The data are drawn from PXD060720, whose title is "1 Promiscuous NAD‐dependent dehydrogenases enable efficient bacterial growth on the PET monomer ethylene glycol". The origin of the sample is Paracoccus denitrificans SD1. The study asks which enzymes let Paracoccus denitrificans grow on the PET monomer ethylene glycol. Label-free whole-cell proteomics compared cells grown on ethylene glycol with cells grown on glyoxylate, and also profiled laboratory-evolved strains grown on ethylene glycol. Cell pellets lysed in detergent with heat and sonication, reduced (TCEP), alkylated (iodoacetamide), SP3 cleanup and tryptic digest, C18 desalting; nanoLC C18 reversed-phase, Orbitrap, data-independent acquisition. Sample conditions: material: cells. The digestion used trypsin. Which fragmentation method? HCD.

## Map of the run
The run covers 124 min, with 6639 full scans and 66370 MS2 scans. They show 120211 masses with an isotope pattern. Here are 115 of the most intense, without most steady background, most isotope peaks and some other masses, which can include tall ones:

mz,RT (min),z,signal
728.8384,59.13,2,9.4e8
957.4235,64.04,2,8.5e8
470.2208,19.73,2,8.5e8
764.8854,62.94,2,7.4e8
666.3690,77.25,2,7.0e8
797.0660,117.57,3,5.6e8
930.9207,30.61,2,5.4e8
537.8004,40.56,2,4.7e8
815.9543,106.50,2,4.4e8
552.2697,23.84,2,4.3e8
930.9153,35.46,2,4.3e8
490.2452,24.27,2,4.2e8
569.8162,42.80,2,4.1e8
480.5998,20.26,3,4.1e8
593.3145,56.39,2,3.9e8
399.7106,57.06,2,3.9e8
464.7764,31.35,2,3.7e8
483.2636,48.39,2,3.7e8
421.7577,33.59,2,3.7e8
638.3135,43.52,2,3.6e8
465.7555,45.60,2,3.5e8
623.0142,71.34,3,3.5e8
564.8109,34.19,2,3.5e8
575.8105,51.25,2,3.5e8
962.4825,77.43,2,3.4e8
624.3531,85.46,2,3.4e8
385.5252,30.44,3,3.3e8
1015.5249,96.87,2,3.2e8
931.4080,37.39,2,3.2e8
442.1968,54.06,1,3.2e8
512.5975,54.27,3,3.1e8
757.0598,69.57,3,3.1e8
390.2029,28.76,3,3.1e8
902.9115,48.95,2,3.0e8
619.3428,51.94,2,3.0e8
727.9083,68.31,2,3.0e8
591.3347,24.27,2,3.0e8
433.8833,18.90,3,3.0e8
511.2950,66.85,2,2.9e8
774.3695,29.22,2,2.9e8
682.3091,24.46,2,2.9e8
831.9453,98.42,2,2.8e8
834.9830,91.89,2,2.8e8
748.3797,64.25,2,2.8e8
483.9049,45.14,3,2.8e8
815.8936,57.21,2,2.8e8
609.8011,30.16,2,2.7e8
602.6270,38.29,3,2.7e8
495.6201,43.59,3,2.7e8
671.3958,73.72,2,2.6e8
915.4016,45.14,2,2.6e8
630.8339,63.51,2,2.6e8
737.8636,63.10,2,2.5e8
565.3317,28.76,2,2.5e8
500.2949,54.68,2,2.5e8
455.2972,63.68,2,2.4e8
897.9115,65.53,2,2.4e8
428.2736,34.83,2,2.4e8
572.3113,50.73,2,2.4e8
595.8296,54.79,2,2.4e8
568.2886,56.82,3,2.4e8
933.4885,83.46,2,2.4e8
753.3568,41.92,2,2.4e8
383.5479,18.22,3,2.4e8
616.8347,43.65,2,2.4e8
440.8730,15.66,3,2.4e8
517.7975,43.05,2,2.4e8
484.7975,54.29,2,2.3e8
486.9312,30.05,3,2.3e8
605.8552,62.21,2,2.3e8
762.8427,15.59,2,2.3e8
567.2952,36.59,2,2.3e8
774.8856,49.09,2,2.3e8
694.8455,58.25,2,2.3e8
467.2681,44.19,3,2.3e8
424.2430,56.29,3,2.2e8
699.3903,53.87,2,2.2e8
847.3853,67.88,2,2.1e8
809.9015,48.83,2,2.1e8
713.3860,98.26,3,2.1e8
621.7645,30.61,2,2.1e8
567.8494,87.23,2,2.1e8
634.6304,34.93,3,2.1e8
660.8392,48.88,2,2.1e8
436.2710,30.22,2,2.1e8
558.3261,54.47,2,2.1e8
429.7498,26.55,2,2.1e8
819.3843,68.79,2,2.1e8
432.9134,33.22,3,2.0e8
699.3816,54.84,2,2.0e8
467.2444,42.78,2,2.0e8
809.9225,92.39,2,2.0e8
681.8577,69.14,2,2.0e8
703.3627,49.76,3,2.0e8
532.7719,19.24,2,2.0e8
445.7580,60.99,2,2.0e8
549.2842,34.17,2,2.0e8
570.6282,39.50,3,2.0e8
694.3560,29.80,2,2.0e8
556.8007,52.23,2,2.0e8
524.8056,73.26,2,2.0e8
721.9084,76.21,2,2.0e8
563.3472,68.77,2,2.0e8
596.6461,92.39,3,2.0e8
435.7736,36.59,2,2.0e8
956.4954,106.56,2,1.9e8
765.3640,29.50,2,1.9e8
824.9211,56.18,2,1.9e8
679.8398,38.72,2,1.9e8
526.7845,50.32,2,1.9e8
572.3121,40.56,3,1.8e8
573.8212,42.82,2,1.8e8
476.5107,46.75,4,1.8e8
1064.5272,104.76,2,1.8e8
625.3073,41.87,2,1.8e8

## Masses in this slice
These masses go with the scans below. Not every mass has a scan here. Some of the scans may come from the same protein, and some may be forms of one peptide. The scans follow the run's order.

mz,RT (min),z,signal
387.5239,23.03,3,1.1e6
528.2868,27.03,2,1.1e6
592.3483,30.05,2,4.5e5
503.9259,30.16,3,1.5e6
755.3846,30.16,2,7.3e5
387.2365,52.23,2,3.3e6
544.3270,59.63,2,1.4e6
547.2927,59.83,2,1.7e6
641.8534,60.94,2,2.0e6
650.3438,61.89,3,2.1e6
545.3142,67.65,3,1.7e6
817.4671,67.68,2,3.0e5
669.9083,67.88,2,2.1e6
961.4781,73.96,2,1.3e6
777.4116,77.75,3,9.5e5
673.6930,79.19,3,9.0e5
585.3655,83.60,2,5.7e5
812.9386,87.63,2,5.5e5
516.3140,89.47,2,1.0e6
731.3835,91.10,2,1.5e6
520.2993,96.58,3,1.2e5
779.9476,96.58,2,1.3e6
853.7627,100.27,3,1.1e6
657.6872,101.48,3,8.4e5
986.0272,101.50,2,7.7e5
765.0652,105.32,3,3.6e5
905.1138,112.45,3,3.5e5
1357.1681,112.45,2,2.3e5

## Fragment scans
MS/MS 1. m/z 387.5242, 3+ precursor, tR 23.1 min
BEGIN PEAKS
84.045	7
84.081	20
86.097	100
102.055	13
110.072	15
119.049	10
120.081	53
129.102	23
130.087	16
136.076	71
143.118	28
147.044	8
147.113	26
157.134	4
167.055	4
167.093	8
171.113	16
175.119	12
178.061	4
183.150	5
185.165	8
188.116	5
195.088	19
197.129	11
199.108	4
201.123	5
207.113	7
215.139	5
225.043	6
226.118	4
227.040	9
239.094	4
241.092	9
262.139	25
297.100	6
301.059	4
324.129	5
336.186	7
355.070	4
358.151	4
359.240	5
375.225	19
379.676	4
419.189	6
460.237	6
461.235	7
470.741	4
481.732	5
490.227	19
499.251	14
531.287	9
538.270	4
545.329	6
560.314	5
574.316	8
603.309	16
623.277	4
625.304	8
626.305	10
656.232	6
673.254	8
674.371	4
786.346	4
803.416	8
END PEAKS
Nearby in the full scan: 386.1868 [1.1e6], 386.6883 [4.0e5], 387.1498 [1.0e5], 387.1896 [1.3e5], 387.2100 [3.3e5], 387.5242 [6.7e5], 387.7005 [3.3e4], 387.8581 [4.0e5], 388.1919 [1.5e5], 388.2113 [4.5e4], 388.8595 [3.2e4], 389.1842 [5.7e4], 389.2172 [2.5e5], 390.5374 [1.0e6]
Assigned peaks: 84.05 E-H2O immonium, 84.08 K-NH3 immonium, 86.10 L/I immonium, 102.06 E immonium, 110.07 H immonium, 129.10 y1-H2O, 130.09 y1-NH3, 136.08 Y immonium, 143.12 internal GL-CO, 147.11 y1, 167.09 internal GH-CO, 171.11 internal GL, 188.12 y3(2+), 195.09 internal GH, 262.14 y2, 324.13 internal GHE, 358.15 b3, 375.23 y3, 470.74 y8(2+), 499.25 y9(2+), 545.33 y5, 673.25 b6, 674.37 y6, 786.35 b7, 803.42 y7
Matches:
  YGHEEGLLDK | 99%
Source protein: Transcription-repair-coupling factor (mfd, A1B8N3)

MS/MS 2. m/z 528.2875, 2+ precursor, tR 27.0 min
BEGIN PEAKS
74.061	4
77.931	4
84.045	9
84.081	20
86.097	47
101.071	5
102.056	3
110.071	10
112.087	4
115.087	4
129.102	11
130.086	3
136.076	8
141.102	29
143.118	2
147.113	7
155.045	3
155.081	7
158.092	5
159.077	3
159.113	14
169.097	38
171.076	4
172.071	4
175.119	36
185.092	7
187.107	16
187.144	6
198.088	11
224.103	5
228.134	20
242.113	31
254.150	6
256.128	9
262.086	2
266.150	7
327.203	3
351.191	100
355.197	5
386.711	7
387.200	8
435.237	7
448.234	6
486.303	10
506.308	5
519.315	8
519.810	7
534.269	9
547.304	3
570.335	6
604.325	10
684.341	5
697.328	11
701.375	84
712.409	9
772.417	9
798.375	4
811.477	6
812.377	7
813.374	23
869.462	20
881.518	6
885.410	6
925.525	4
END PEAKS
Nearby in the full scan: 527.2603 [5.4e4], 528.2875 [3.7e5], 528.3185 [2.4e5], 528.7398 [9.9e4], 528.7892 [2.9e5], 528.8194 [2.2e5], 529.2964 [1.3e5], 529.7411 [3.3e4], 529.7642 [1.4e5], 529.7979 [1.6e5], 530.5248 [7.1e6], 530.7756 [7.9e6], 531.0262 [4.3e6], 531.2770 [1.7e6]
Assigned peaks: 112.09 R-NH3 immonium, 155.08 internal PG, 158.09 y1-NH3, 159.11 a2, 169.10 b2-H2O, 175.12 y1, 185.09 internal SP, 187.11 b2, 254.15 internal PGV, 256.13 internal SPA, 266.15 b3-H2O, 327.20 a4, 351.19 y7(2+), 355.20 b4, 386.71 y8(2+), 435.24 y9(2+), 448.23 y4, 547.30 y5, 604.33 y6, 701.38 y7, 772.42 y8, 869.46 y9
Matches:
  VSPAPGVMAAR | 99%
Source protein: Transcription-repair-coupling factor (mfd, A1B8N3)

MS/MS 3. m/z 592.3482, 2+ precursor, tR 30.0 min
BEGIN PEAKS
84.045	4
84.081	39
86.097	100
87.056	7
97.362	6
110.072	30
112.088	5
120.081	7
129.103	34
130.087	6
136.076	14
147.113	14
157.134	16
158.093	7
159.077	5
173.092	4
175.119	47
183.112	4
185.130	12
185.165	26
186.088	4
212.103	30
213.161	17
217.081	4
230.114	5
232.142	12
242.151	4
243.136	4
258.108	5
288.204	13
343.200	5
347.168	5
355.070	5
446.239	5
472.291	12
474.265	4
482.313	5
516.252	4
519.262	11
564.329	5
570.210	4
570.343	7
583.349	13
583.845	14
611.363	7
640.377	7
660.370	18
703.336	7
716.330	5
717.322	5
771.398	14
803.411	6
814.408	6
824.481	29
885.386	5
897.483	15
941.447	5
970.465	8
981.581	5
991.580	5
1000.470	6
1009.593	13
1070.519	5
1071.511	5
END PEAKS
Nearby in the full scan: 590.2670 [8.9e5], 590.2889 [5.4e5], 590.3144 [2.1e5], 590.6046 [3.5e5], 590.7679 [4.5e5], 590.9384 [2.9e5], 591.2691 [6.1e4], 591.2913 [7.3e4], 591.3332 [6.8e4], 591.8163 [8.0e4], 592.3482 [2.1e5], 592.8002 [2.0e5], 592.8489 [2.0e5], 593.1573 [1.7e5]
Assigned peaks: 86.10 L/I immonium, 87.06 N immonium, 112.09 R-NH3 immonium, 158.09 y1-NH3, 159.08 b2, 175.12 y1, 212.10 b3-H2O, 230.11 b3, 343.20 b4, 472.29 y4, 583.35 precursor-H2O(2+), 583.85 precursor-NH3(2+), 611.36 y5-NH3, 824.48 y7-NH3, 991.58 b10-H2O, 1009.59 b10
Matches:
  GTAINVRPLSR | 65%
Source protein: Transcription-repair-coupling factor (mfd, A1B8N3), if the peptide is right

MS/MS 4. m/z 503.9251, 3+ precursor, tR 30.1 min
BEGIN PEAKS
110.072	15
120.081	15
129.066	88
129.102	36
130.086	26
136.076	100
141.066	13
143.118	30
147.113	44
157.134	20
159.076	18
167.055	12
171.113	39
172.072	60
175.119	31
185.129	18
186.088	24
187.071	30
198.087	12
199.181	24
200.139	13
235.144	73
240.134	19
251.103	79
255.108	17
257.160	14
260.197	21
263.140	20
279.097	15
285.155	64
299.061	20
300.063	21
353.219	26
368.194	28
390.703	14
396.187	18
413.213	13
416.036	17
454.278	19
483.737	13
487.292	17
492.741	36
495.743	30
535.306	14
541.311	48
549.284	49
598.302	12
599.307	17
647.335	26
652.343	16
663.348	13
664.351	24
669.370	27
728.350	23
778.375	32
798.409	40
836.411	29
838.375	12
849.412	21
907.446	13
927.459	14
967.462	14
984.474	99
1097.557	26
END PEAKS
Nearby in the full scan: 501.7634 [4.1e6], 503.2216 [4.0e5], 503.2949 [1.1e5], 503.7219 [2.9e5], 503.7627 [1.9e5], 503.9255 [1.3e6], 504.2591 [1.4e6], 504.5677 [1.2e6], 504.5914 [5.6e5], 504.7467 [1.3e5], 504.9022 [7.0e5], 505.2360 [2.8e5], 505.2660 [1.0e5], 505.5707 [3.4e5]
Assigned peaks: 110.07 H immonium, 129.07 b2, 129.10 y1-H2O, 130.09 y1-NH3, 147.11 y1, 186.09 b3, 260.20 y2, 285.16 internal GNL, 390.70 y7-H2O(2+), 396.19 b5-NH3, 413.21 b5, 454.28 y4, 483.74 y9-H2O(2+), 492.74 y9(2+), 541.31 y5, 549.28 y10(2+), 652.34 y6-NH3, 669.37 y6, 798.41 y7, 927.46 y8, 984.47 y9, 1097.56 y10
Matches:
  GAGNLLGEEQSGHIK | 99%
Source protein: Transcription-repair-coupling factor (mfd, A1B8N3)

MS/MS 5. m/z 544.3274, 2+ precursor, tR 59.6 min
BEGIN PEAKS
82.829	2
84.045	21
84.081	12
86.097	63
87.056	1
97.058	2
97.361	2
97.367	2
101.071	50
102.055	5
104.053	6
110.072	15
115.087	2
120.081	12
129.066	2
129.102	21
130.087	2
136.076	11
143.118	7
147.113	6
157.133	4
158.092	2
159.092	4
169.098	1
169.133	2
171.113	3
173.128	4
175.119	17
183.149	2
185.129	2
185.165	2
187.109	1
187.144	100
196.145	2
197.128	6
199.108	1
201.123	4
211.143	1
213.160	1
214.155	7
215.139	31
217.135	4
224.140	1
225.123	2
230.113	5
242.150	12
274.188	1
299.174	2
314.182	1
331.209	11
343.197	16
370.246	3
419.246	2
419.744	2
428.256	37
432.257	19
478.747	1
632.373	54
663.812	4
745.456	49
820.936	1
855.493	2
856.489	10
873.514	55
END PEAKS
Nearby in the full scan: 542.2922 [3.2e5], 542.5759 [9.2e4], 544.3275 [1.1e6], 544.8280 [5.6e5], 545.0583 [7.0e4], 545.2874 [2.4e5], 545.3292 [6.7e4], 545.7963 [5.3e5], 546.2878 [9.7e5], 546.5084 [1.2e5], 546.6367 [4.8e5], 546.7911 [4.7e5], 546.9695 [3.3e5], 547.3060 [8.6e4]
Assigned peaks: 84.05 Q-NH3 immonium, 86.10 L/I immonium, 101.07 Q immonium, 158.09 y1-NH3, 173.13 internal LS-CO, 175.12 y1, 187.14 a2, 197.13 b2-H2O, 201.12 internal LS, 214.16 internal LQ-CO, 215.14 b2, 242.15 internal LQ, 274.19 y2, 314.18 y3-NH3, 331.21 y3, 343.20 b3, 428.26 y8-H2O(2+), 432.26 y4, 632.37 y6, 745.46 y7, 856.49 y8-NH3, 873.51 y8
Matches:
  TLQLSLTGVR | 99%
Source protein: Transcription-repair-coupling factor (mfd, A1B8N3)

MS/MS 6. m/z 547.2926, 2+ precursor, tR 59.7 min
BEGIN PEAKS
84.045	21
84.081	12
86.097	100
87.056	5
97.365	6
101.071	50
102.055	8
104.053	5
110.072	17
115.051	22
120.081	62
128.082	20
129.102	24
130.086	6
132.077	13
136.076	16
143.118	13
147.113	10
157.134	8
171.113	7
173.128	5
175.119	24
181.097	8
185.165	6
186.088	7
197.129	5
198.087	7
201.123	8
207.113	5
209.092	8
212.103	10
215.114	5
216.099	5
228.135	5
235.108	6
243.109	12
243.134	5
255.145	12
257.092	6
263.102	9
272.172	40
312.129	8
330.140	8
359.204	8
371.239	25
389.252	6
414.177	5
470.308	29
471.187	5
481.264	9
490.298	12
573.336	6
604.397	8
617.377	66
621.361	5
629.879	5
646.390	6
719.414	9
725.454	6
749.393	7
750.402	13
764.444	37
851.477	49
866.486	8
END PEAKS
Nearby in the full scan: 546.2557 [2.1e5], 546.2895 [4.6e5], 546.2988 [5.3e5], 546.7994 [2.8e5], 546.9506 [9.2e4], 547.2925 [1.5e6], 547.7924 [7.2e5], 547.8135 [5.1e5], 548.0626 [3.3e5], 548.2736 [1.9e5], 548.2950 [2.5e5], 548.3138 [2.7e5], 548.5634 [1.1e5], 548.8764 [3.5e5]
Assigned peaks: 84.05 Q-NH3 immonium, 87.06 a2, 101.07 Q immonium, 115.05 b2, 120.08 F immonium, 175.12 y1, 186.09 internal GQ, 197.13 internal VP, 198.09 internal QS-H2O, 207.11 internal SF-CO, 215.11 a3, 216.10 internal QS, 235.11 internal SF, 243.11 b3, 255.15 y2-NH3, 272.17 y2, 312.13 b4-H2O, 330.14 b4, 371.24 y3, 470.31 y4, 481.26 y8-H2O(2+), 617.38 y5, 764.44 y6, 851.48 y7
Matches:
  GGQSFFVVPR | 99%
Source protein: Transcription-repair-coupling factor (mfd, A1B8N3)

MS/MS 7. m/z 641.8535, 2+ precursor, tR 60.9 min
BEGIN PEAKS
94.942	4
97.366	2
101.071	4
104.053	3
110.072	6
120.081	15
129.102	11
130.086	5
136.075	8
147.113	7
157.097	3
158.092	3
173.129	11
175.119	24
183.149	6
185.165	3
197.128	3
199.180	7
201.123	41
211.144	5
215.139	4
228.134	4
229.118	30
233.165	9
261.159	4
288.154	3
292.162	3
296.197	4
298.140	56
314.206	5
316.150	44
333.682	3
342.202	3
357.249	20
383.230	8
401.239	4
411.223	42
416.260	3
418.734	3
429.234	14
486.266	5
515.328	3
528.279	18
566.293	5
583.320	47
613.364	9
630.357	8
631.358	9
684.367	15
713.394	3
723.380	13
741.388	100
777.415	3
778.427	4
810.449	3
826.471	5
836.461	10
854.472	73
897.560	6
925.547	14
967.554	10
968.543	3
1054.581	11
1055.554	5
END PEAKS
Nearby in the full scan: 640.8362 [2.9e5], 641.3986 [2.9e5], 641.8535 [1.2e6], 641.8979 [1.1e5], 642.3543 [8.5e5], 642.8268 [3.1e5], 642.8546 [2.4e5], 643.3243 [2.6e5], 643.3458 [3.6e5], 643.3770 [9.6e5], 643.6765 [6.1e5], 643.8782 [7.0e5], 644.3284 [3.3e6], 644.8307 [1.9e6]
Assigned peaks: 158.09 y1-NH3, 175.12 y1, 197.13 internal PV, 201.12 a2, 229.12 b2, 288.15 a3, 296.20 internal LSI-H2O, 298.14 b3-H2O, 314.21 internal LSI, 316.15 b3, 333.68 y6-H2O(2+), 401.24 a4, 411.22 b4-H2O, 418.73 y8-H2O(2+), 429.23 b4, 486.27 y4, 566.29 y5-NH3, 583.32 y5, 684.37 y6, 723.38 y7-H2O, 741.39 y7, 836.46 y8-H2O, 854.47 y8, 967.55 y9, 1054.58 y10
Matches:
  DLSIIGTPPVDR | 99%
Source protein: Transcription-repair-coupling factor (mfd, A1B8N3)

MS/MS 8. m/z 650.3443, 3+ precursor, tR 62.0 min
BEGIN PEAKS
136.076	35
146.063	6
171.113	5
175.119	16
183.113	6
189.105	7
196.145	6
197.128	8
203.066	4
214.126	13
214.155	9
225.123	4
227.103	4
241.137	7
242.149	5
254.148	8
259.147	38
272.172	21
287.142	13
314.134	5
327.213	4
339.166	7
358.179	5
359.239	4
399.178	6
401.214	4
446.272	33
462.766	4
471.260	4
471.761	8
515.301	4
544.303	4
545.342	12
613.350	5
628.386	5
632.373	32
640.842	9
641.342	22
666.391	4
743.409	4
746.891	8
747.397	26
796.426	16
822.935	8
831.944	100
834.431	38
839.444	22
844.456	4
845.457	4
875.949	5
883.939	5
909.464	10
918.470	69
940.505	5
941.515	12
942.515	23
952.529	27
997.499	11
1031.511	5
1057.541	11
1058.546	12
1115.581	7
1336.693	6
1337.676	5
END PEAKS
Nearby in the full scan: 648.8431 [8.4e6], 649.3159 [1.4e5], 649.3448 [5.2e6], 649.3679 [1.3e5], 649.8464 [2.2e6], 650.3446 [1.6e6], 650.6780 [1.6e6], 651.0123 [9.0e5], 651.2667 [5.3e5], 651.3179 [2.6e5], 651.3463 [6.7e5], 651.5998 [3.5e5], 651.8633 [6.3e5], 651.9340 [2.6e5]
Assigned peaks: no ion series assigned
Matches: none found

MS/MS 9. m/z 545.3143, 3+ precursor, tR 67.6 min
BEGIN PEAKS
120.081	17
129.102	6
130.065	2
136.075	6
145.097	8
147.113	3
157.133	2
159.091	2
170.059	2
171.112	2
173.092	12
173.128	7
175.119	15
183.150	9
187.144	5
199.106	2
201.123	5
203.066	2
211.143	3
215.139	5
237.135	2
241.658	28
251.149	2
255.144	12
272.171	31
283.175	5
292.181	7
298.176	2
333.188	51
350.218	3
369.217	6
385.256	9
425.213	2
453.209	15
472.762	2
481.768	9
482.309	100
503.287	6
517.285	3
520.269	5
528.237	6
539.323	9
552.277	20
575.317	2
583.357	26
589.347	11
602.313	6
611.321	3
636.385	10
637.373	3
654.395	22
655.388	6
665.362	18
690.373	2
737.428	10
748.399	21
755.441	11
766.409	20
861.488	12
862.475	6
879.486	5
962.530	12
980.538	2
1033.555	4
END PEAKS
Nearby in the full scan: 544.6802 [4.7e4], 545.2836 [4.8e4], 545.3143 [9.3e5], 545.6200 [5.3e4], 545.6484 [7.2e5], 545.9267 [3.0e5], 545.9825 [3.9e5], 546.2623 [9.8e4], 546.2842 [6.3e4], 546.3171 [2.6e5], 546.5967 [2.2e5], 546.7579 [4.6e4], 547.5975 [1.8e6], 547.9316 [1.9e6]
Assigned peaks: 145.10 internal TA-CO, 171.11 internal TP-CO, 173.09 internal TA, 175.12 y1, 183.15 internal PI-CO, 187.14 internal LT-CO, 199.11 internal TP, 203.07 b2, 211.14 internal PI, 215.14 internal LT, 237.14 internal HV, 241.66 y4(2+), 251.15 internal IH, 255.14 y2-NH3, 272.17 y2, 283.18 y5-H2O(2+), 292.18 y5(2+), 333.19 b6(2+), 350.22 internal IHV, 369.22 y7-H2O(2+), 385.26 y3, 425.21 a4, 453.21 b4, 481.77 b9-H2O(2+), 482.31 y4, 517.29 b10-H2O(2+), 552.28 b5, 583.36 y5, 636.39 y6-H2O, 637.37 y6-NH3, 654.40 y6, 665.36 b6, 737.43 y7-H2O, 748.40 b7-H2O, 755.44 y7, 766.41 b7, 861.49 b8-H2O, 879.49 b8, 962.53 b9-H2O, 980.54 b9
Matches:
  SDIHVLTLTATPIPR | 99%
Source protein: Transcription-repair-coupling factor (mfd, A1B8N3)

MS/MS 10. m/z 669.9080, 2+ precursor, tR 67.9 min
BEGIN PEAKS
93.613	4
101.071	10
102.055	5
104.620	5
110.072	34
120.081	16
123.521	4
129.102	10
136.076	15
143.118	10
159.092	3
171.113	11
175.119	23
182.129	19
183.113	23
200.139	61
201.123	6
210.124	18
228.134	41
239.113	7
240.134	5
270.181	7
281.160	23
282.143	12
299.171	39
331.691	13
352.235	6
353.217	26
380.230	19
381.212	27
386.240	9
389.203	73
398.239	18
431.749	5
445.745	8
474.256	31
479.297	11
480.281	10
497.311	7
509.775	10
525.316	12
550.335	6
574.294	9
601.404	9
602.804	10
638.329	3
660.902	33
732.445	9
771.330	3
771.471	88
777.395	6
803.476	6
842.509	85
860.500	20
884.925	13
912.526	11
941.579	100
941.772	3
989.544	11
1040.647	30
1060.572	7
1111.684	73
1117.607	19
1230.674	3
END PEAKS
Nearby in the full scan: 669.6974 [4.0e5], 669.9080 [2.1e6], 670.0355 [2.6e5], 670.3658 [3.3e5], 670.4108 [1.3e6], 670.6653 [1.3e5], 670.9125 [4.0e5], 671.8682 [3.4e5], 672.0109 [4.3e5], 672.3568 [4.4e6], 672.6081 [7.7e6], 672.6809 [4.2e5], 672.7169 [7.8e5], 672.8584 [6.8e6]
Assigned peaks: 101.07 a1, 143.12 internal VA-CO, 171.11 internal VA, 175.12 y1, 200.14 a2, 210.12 b2-H2O, 228.13 b2, 270.18 internal VAV, 281.16 b3-H2O, 282.14 b3-NH3, 299.17 b3, 380.23 b4-H2O, 381.21 b4-NH3, 386.24 y7(2+), 398.24 b4, 479.30 b5-H2O, 480.28 b5-NH3, 497.31 b5, 550.34 b6-H2O, 660.90 precursor-H2O(2+), 771.47 y7, 842.51 y8, 941.58 y9, 1040.65 y10, 1111.68 y11
Matches:
  QVAVVAPTTLLAR | 99%
Source protein: Transcription-repair-coupling factor (mfd, A1B8N3)
Likely interfering peptide: RPVTAHDLGAEGAMTVLLR (3+, m/z 669.70): 525.32 b5, 601.40 y5, 732.45 y6, 803.48 y7, 860.50 y8, 989.54 y9, 1117.61 y11

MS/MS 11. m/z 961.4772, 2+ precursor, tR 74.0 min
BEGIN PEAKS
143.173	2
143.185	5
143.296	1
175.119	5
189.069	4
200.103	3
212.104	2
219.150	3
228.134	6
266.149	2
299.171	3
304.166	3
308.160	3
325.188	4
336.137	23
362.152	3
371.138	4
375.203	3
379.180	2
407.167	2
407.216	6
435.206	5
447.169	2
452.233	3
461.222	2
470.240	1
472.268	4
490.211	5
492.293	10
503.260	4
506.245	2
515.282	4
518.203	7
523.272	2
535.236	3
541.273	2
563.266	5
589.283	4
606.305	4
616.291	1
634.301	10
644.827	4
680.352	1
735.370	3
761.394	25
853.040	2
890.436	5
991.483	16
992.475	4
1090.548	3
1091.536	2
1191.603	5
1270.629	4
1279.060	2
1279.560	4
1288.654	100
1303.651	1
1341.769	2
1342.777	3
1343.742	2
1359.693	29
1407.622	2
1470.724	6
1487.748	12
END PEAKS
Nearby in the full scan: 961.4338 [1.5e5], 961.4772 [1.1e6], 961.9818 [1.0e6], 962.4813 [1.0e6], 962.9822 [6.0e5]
Assigned peaks: 175.12 y1, 189.07 b2, 200.10 internal QA, 228.13 internal VQ, 299.17 internal VQA, 304.17 internal GFV, 336.14 b3, 375.20 internal FVQ, 435.21 b4, 492.29 y4, 563.27 b5, 606.31 a6, 616.29 b6-H2O, 634.30 b6, 644.83 y12(2+), 680.35 y13(2+), 735.37 y14-H2O(2+), 761.39 y7, 890.44 y8, 991.48 y9, 1090.55 y10, 1191.60 y11, 1288.65 y12, 1359.69 y13, 1470.72 y14-NH3, 1487.75 y14
Matches:
  MGFVQAPTVTEPGDFAVR | 99%
Source protein: Transcription-repair-coupling factor (mfd, A1B8N3)

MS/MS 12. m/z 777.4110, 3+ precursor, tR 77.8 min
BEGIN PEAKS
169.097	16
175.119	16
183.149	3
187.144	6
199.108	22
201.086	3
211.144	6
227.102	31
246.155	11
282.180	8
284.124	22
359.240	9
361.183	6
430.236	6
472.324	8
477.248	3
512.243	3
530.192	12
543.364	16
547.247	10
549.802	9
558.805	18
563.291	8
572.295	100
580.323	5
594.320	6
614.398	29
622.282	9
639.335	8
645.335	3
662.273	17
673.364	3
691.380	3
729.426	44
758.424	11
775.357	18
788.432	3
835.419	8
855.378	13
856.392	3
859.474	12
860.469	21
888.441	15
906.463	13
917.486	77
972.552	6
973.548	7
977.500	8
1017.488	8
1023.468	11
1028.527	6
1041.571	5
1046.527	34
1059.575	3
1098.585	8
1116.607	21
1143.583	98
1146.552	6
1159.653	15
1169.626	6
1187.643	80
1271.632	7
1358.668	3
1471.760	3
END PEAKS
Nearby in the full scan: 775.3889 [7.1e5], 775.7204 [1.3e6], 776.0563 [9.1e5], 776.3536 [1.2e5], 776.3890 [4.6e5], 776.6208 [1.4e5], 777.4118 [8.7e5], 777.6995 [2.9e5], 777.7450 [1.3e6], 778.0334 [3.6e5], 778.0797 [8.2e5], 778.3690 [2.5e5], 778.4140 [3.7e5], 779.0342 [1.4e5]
Assigned peaks: 169.10 b2, 175.12 y1, 183.15 internal PL-CO, 199.11 internal PE-CO, 211.14 internal PL, 227.10 internal PE, 246.16 y2, 282.18 b3, 284.12 internal PEG, 359.24 y3, 430.24 b8(2+), 472.32 y4, 477.25 internal LPEH, 530.19 internal PEGMD, 543.36 y5, 549.80 b11-H2O(2+), 558.81 b11(2+), 563.29 y11-H2O(2+), 572.30 y11(2+), 594.32 b12(2+), 614.40 y6, 645.34 b6, 691.38 internal PEHLTL, 729.43 y7, 758.42 b7, 859.47 b8, 860.47 y8, 917.49 y9, 972.55 b9, 973.55 b9 iso1, 977.50 b20-H2O(2+), 1028.53 y10-H2O, 1041.57 b10-H2O, 1046.53 y10, 1059.58 b10, 1098.59 b11-H2O, 1116.61 b11, 1143.58 y11, 1159.65 a12, 1169.63 b12-H2O, 1187.64 b12, 1271.63 y13, 1358.67 y14, 1471.76 y15
Matches:
  APLPEHLTLSGAPEGMDAALIAR | 99%
Source protein: Transcription-repair-coupling factor (mfd, A1B8N3)

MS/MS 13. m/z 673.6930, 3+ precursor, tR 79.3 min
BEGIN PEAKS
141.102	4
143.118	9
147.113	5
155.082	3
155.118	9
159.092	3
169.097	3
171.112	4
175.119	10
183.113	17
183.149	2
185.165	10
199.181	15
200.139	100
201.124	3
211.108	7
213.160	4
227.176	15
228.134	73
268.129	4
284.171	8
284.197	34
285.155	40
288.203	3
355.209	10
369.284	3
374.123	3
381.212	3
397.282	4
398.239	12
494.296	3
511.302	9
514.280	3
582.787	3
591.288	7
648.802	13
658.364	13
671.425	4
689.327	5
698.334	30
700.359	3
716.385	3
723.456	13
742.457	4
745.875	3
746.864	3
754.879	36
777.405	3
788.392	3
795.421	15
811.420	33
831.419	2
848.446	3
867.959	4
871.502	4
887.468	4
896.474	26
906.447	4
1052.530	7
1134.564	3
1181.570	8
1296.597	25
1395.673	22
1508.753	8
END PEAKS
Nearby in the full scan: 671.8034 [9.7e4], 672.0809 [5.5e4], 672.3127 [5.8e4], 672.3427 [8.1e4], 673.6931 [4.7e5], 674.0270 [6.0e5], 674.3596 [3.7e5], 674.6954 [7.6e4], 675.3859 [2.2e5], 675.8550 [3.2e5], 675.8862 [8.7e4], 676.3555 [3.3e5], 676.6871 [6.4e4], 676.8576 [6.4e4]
Assigned peaks: 143.12 internal LG-CO, 147.11 y1, 171.11 internal LG, 185.17 internal IV-CO, 199.18 internal LL-CO, 200.14 a2, 211.11 b2-NH3, 213.16 internal IV, 227.18 internal LL, 228.13 b2, 268.13 b3-NH3, 284.17 y2, 284.20 internal LGL, 285.16 b3, 355.21 y3, 381.21 b4-NH3, 397.28 internal LGLL, 398.24 b4, 494.30 b5-NH3, 511.30 y5, 591.29 y10(2+), 648.80 y11(2+), 658.36 y6, 689.33 y12-H2O(2+), 698.33 y12(2+), 745.88 b13-H2O(2+), 795.42 y7, 811.42 y14(2+), 867.96 y15(2+), 887.47 y16-H2O(2+), 896.47 y16(2+), 906.45 y8-NH3, 1052.53 y9, 1181.57 y10, 1296.60 y11, 1395.67 y12
Matches:
  NLGLLIVDEEQHFGVAHK | 99%
Source protein: Transcription-repair-coupling factor (mfd, A1B8N3)

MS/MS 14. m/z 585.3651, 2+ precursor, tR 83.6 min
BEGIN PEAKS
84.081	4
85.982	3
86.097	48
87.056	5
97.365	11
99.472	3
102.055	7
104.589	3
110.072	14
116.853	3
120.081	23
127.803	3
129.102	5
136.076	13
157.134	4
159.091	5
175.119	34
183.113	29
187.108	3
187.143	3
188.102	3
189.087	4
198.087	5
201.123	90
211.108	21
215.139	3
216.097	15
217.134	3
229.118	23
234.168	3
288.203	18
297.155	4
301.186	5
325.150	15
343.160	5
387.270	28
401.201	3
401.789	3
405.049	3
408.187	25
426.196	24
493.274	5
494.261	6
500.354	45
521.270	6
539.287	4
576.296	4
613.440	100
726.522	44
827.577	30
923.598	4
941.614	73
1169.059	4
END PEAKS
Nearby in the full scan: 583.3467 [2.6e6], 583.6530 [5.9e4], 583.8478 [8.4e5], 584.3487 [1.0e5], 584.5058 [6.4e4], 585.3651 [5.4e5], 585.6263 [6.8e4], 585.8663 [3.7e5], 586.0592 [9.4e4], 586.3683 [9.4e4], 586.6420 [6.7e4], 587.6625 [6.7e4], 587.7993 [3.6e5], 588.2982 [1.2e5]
Assigned peaks: 86.10 L/I immonium, 87.06 N immonium, 102.06 a1, 175.12 y1, 187.14 internal TL-CO, 188.10 internal NT-CO, 198.09 internal NT-H2O, 201.12 a2, 211.11 b2-H2O, 215.14 internal TL, 216.10 internal NT, 229.12 b2, 288.20 y2, 325.15 b3-H2O, 343.16 b3, 387.27 y3, 426.20 b4-H2O, 500.35 y4, 539.29 b5-H2O, 613.44 y5, 726.52 y6, 827.58 y7, 923.60 y8-H2O, 941.61 y8
Matches:
  EVNTLLLVIR | 99%
Source protein: Transcription-repair-coupling factor (mfd, A1B8N3)

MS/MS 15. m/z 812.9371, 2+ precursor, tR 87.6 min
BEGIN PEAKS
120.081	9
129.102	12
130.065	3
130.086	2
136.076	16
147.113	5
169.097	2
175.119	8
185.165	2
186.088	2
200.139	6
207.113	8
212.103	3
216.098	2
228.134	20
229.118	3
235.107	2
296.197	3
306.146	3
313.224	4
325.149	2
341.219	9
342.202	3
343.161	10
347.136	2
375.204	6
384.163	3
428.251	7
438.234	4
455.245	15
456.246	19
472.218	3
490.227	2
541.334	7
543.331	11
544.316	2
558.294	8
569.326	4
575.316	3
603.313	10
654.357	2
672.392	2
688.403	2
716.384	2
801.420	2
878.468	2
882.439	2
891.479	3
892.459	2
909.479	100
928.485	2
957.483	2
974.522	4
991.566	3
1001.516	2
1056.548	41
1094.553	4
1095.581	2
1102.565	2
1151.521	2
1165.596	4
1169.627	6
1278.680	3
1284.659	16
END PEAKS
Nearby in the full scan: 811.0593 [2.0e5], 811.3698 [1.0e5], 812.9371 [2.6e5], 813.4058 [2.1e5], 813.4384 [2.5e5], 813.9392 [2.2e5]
Assigned peaks: 120.08 F immonium, 175.12 y1, 200.14 a3, 228.13 b3, 229.12 internal ID, 313.22 a4, 341.22 b4, 342.20 internal IID, 428.25 a5, 438.23 b5-H2O, 455.25 y9(2+), 456.25 b5, 541.33 a6, 569.33 b6, 892.46 y9-NH3, 909.48 y9, 1056.55 y10, 1165.60 b12-H2O, 1169.63 y11, 1284.66 y12
Matches:
  GGIIDIFPPGDTGPIR | 90%
Source protein: Transcription-repair-coupling factor (mfd, A1B8N3)

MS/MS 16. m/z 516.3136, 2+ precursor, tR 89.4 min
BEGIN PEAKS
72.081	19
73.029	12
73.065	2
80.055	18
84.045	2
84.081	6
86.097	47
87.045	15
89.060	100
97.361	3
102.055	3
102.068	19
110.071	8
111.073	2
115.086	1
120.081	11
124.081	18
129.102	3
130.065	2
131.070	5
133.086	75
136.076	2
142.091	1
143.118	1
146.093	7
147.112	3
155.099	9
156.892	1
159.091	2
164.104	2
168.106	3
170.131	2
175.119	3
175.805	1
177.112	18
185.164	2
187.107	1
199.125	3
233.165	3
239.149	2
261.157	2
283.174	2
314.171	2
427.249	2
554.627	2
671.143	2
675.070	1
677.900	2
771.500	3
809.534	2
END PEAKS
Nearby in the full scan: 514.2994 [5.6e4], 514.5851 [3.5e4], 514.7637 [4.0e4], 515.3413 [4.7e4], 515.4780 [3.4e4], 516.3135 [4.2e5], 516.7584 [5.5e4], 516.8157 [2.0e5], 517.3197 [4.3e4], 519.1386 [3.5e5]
Assigned peaks: no ion series assigned
Matches: unknown

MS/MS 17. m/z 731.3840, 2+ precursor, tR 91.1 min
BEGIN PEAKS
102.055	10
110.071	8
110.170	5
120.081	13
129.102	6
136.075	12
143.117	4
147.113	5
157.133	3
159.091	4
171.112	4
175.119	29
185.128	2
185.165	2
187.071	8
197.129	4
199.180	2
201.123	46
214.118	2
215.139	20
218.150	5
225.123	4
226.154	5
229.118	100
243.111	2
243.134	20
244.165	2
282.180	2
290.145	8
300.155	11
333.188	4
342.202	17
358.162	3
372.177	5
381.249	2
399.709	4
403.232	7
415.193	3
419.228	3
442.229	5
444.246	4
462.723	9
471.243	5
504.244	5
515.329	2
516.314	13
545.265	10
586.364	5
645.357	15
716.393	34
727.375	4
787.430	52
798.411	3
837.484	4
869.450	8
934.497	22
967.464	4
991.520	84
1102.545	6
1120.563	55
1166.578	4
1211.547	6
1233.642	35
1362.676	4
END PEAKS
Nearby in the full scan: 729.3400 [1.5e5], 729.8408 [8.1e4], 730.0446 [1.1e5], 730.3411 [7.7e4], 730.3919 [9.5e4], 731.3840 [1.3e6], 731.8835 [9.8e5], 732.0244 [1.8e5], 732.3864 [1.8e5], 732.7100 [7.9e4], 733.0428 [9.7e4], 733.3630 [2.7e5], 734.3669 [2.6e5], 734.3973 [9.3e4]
Assigned peaks: 102.06 E immonium, 120.08 F immonium, 175.12 y1, 187.07 internal EG, 201.12 a2, 215.14 internal EL-CO, 225.12 internal EL-H2O, 229.12 b2, 243.13 internal EL, 290.15 y2, 300.16 internal LEG, 342.20 b3, 372.18 internal ELE, 403.23 y3, 471.24 b4, 516.31 y4, 645.36 y5, 716.39 y6, 787.43 y7, 934.50 y8, 991.52 y9, 1102.55 y10-H2O, 1120.56 y10, 1233.64 y11
Matches:
  VELEGFAAELIDR | 99%
Source protein: Transcription-repair-coupling factor (mfd, A1B8N3)

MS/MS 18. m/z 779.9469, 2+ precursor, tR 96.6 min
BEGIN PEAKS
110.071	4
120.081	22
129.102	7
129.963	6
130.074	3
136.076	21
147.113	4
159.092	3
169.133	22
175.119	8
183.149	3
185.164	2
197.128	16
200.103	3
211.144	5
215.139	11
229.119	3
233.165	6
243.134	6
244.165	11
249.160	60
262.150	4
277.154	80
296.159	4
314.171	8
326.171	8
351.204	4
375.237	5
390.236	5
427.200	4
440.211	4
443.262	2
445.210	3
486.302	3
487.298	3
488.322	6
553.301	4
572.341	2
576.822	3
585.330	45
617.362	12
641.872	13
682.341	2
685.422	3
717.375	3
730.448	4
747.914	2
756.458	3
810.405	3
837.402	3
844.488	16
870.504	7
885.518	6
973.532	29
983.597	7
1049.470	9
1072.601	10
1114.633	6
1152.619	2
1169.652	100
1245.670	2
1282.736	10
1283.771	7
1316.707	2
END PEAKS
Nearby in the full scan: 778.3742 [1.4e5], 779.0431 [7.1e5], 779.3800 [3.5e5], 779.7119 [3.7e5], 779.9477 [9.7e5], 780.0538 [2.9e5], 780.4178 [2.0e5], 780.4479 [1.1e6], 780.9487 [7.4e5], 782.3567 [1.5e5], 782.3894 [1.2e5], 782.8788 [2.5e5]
Assigned peaks: 136.08 Y immonium, 169.13 internal PV-CO, 175.12 y1, 183.15 internal LP-CO, 197.13 internal PV, 211.14 internal LP, 215.14 internal IE-CO, 229.12 internal VE, 243.13 internal IE, 249.16 a2, 262.15 y2, 277.15 b2, 326.17 internal PVE, 375.24 y3, 390.24 b3, 440.21 internal PVEN, 488.32 y4, 553.30 internal PVENI, 576.82 y10-NH3(2+), 585.33 y10(2+), 617.36 y5, 641.87 y11(2+), 682.34 internal PVENIE, 730.45 y6, 844.49 y7, 973.53 y8, 1072.60 y9, 1152.62 y10-NH3, 1169.65 y10, 1282.74 y11
Matches:
  LYLPVENIELLSR | 99%
Source protein: Transcription-repair-coupling factor (mfd, A1B8N3)

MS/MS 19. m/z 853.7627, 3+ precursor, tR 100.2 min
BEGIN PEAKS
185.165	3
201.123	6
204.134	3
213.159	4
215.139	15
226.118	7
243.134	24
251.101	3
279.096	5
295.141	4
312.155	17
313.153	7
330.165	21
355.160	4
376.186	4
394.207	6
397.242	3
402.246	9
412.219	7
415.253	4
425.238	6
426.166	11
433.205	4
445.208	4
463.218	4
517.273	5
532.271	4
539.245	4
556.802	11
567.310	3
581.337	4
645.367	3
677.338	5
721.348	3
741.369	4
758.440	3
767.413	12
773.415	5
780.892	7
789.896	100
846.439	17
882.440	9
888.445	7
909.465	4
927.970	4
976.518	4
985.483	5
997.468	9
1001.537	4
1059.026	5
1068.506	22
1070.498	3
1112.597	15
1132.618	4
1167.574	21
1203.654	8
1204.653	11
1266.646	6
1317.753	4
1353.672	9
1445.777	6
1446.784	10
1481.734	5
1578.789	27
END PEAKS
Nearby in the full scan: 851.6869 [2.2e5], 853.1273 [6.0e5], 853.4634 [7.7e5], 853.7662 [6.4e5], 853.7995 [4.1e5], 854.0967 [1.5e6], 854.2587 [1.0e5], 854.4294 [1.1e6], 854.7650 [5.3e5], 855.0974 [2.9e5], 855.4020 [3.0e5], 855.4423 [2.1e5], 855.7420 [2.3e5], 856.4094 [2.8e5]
Assigned peaks: 201.12 internal SL, 215.14 a2, 226.12 internal PGA, 243.13 b2, 251.10 internal DY-CO, 279.10 internal DY, 312.16 b3-H2O, 313.15 internal PGAS, 330.17 b3, 376.19 internal LFD, 402.25 y3, 412.22 internal PGASV, 425.24 b4-H2O, 426.17 internal FDY, 463.22 internal SLFD, 517.27 y4, 539.25 internal LFDY, 677.34 y12(2+), 741.37 y14(2+), 767.41 y6, 780.89 y15-H2O(2+), 789.90 y15(2+), 846.44 y16(2+), 882.44 y7, 927.97 y17(2+), 985.48 y18(2+), 997.47 y8, 1059.03 y19(2+), 1068.51 y9, 1167.57 y10, 1266.65 y11, 1353.67 y12, 1481.73 y14, 1578.79 y15
Matches:
  LESLFDYLPGASVVADDHLDQVR | 99%
Source protein: Transcription-repair-coupling factor (mfd, A1B8N3)

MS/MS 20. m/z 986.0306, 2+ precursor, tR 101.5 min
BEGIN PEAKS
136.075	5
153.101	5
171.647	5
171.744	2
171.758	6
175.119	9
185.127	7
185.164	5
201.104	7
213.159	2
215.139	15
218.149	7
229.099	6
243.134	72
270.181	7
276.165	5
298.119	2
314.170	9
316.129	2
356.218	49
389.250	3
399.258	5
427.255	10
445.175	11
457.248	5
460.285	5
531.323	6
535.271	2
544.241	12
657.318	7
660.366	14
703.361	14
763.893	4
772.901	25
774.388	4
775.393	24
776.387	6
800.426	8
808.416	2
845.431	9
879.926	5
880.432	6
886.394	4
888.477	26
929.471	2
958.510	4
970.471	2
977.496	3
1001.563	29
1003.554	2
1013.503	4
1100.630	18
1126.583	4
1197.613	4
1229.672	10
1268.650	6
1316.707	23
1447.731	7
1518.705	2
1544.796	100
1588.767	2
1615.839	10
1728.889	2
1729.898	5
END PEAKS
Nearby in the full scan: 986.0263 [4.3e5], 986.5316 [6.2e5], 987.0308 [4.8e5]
Assigned peaks: 175.12 y1, 185.13 internal LA, 185.16 internal VI-CO, 201.10 internal PM-CO, 213.16 internal VI, 215.14 a2, 229.10 internal PM, 243.13 b2, 276.17 y2, 314.17 internal ELA, 356.22 b3, 389.25 y3, 399.26 a4, 427.26 b4, 445.18 internal PMSE, 460.29 y4, 531.32 y5, 544.24 internal PMSEV, 660.37 y6, 763.89 y14-H2O(2+), 772.90 y14(2+), 775.39 y7, 808.42 y15(2+), 888.48 y8, 1001.56 y9, 1100.63 y10, 1229.67 y11, 1316.71 y12, 1447.73 y13, 1544.80 y14, 1615.84 y15
Matches:
  IELAPMSEVILDEAAITR | 99%
Source protein: Transcription-repair-coupling factor (mfd, A1B8N3)

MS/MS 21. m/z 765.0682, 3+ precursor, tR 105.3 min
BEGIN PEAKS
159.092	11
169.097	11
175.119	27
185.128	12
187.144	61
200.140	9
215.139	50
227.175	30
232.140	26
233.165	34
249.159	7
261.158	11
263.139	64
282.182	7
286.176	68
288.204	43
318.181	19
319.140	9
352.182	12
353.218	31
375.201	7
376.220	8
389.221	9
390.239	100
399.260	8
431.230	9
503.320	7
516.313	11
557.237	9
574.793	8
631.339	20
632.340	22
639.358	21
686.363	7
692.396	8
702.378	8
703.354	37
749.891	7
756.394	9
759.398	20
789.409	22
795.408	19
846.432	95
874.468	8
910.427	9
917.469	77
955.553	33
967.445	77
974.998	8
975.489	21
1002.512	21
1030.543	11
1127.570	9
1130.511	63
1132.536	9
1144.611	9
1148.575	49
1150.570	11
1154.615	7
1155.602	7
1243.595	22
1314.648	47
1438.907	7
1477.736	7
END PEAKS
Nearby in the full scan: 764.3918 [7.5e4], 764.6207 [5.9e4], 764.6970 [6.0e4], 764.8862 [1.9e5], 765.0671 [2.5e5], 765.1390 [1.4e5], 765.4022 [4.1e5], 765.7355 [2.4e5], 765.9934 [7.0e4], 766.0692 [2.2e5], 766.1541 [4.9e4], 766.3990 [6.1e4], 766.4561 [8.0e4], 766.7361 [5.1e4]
Assigned peaks: 175.12 y1, 233.17 a2, 261.16 b2, 288.20 y2, 318.18 b3, 319.14 internal GFN, 375.20 internal FNL, 389.22 b4, 516.31 y4, 631.34 y5, 759.40 y6, 795.41 y15(2+), 846.43 y7, 874.47 b9, 917.47 y8, 1002.51 b11, 1030.54 y9, 1127.57 y10-NH3, 1144.61 y10
Matches:
  FLGAIDSLGAGFNLASQDLDLR | 99%
Source protein: Transcription-repair-coupling factor (mfd, A1B8N3)

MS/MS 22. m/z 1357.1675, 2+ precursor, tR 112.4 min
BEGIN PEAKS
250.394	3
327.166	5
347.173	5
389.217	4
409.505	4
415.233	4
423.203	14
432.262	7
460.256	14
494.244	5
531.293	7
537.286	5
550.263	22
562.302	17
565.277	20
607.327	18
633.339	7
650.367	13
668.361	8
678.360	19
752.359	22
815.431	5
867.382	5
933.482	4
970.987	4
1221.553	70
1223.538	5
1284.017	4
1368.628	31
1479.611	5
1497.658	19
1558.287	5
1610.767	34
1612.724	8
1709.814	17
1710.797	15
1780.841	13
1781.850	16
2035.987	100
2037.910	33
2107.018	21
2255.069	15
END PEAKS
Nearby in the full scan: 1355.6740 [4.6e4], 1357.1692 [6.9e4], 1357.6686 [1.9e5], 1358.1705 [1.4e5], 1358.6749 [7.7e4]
Assigned peaks: 327.17 internal APSA, 389.22 internal ALGF, 423.20 internal GFFA, 432.26 a5, 460.26 b5, 550.26 y4, 607.33 b6, 650.37 a7, 678.36 b7, 752.36 y6, 867.38 y7, 933.48 b10, 1221.55 y10, 1368.63 y11, 1497.66 y12, 1610.77 y13, 1709.81 y14, 1780.84 y15, 1781.85 y15 iso1, 2035.99 y18, 2107.02 y19
Matches:
  AALGFFAPSAAVLEFPAWDTTPYDR | 99%
Source protein: Transcription-repair-coupling factor (mfd, A1B8N3)

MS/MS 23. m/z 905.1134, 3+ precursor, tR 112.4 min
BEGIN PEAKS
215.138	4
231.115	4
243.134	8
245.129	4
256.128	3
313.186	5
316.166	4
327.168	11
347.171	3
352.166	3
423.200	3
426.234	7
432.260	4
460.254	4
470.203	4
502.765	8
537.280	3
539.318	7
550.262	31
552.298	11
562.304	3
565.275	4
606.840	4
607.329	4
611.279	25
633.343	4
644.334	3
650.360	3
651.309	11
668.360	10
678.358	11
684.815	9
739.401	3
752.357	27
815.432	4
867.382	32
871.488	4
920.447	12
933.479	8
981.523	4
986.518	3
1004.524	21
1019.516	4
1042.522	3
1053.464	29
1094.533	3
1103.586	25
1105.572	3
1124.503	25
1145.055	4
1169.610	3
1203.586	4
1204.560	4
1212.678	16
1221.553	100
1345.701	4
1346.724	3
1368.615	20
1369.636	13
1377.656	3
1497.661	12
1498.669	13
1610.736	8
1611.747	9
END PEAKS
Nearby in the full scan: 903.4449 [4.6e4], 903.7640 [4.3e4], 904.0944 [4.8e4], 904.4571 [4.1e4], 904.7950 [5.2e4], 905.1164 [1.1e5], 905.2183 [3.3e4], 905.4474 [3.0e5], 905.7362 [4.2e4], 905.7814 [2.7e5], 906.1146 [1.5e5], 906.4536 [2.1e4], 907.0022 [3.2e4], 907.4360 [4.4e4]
The same neutral mass as scan 22, at another charge and at about the same time. Recurring here: that scan's b10, y4, y6, y7, y10, y11, y12 and y13.
Assigned peaks: 215.14 internal LE-CO, 243.13 internal LE, 245.13 internal FP, 256.13 internal APS, 313.19 b4, 316.17 internal FAP, 327.17 internal APSA, 352.17 internal GFF, 423.20 internal GFFA, 426.23 internal PSAAV, 432.26 a5, 460.25 b5, 470.20 internal PAWD, 539.32 internal PSAAVL, 550.26 y4, 607.33 b6, 611.28 y10(2+), 650.36 a7, 651.31 y5, 678.36 b7, 684.82 y11(2+), 752.36 y6, 867.38 y7, 933.48 b10, 986.52 b11-H2O, 1004.52 b11, 1053.46 y8, 1103.59 b12, 1124.50 y9, 1221.55 y10, 1345.70 b14, 1368.62 y11, 1497.66 y12, 1498.67 y12 iso1, 1610.74 y13, 1611.75 y13 iso1
Matches:
  AALGFFAPSAAVLEFPAWDTTPYDR | 99%
Source protein: Transcription-repair-coupling factor (mfd, A1B8N3)

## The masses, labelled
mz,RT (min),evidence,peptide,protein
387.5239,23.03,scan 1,YGHEEGLLDK,mfd
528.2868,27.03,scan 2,VSPAPGVMAAR,mfd
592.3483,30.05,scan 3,GTAINVRPLSR (uncertain),"mfd, if the peptide is right"
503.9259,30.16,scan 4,GAGNLLGEEQSGHIK,mfd
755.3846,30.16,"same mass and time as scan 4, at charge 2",GAGNLLGEEQSGHIK,mfd
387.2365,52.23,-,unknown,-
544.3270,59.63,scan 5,TLQLSLTGVR,mfd
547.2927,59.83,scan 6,GGQSFFVVPR,mfd
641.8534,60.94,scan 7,DLSIIGTPPVDR,mfd
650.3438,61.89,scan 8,unknown,-
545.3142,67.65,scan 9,SDIHVLTLTATPIPR,mfd
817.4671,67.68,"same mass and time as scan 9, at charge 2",SDIHVLTLTATPIPR,mfd
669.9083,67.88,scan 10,QVAVVAPTTLLAR,mfd
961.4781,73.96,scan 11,MGFVQAPTVTEPGDFAVR,mfd
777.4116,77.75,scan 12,APLPEHLTLSGAPEGMDAALIAR,mfd
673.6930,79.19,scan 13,NLGLLIVDEEQHFGVAHK,mfd
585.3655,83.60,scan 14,EVNTLLLVIR,mfd
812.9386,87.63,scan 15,GGIIDIFPPGDTGPIR,mfd
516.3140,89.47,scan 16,unknown,-
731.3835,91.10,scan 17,VELEGFAAELIDR,mfd
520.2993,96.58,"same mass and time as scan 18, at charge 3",LYLPVENIELLSR,mfd
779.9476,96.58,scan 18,LYLPVENIELLSR,mfd
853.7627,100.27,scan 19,LESLFDYLPGASVVADDHLDQVR,mfd
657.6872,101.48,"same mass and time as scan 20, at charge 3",IELAPMSEVILDEAAITR,mfd
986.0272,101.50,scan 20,IELAPMSEVILDEAAITR,mfd
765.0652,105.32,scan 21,FLGAIDSLGAGFNLASQDLDLR,mfd
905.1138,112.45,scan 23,AALGFFAPSAAVLEFPAWDTTPYDR,mfd
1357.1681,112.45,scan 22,AALGFFAPSAAVLEFPAWDTTPYDR,mfd

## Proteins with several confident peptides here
- Scans 1, 2, 4, 5, 6, 7, 9, 10, 11, 12, 13, 14, 15, 17, 18, 19, 20, 21, 22 and 23: 19 peptides of Transcription-repair-coupling factor (mfd, A1B8N3). These scans cover residues 2-24, 47-82, 142-175, 203-220, 261-283, 525-547, 654-666, 725-742, 750-786, 812-821, 935-971, 1039-1051 and 1058-1067 of its 1154 residues. Scan 3 may belong here too.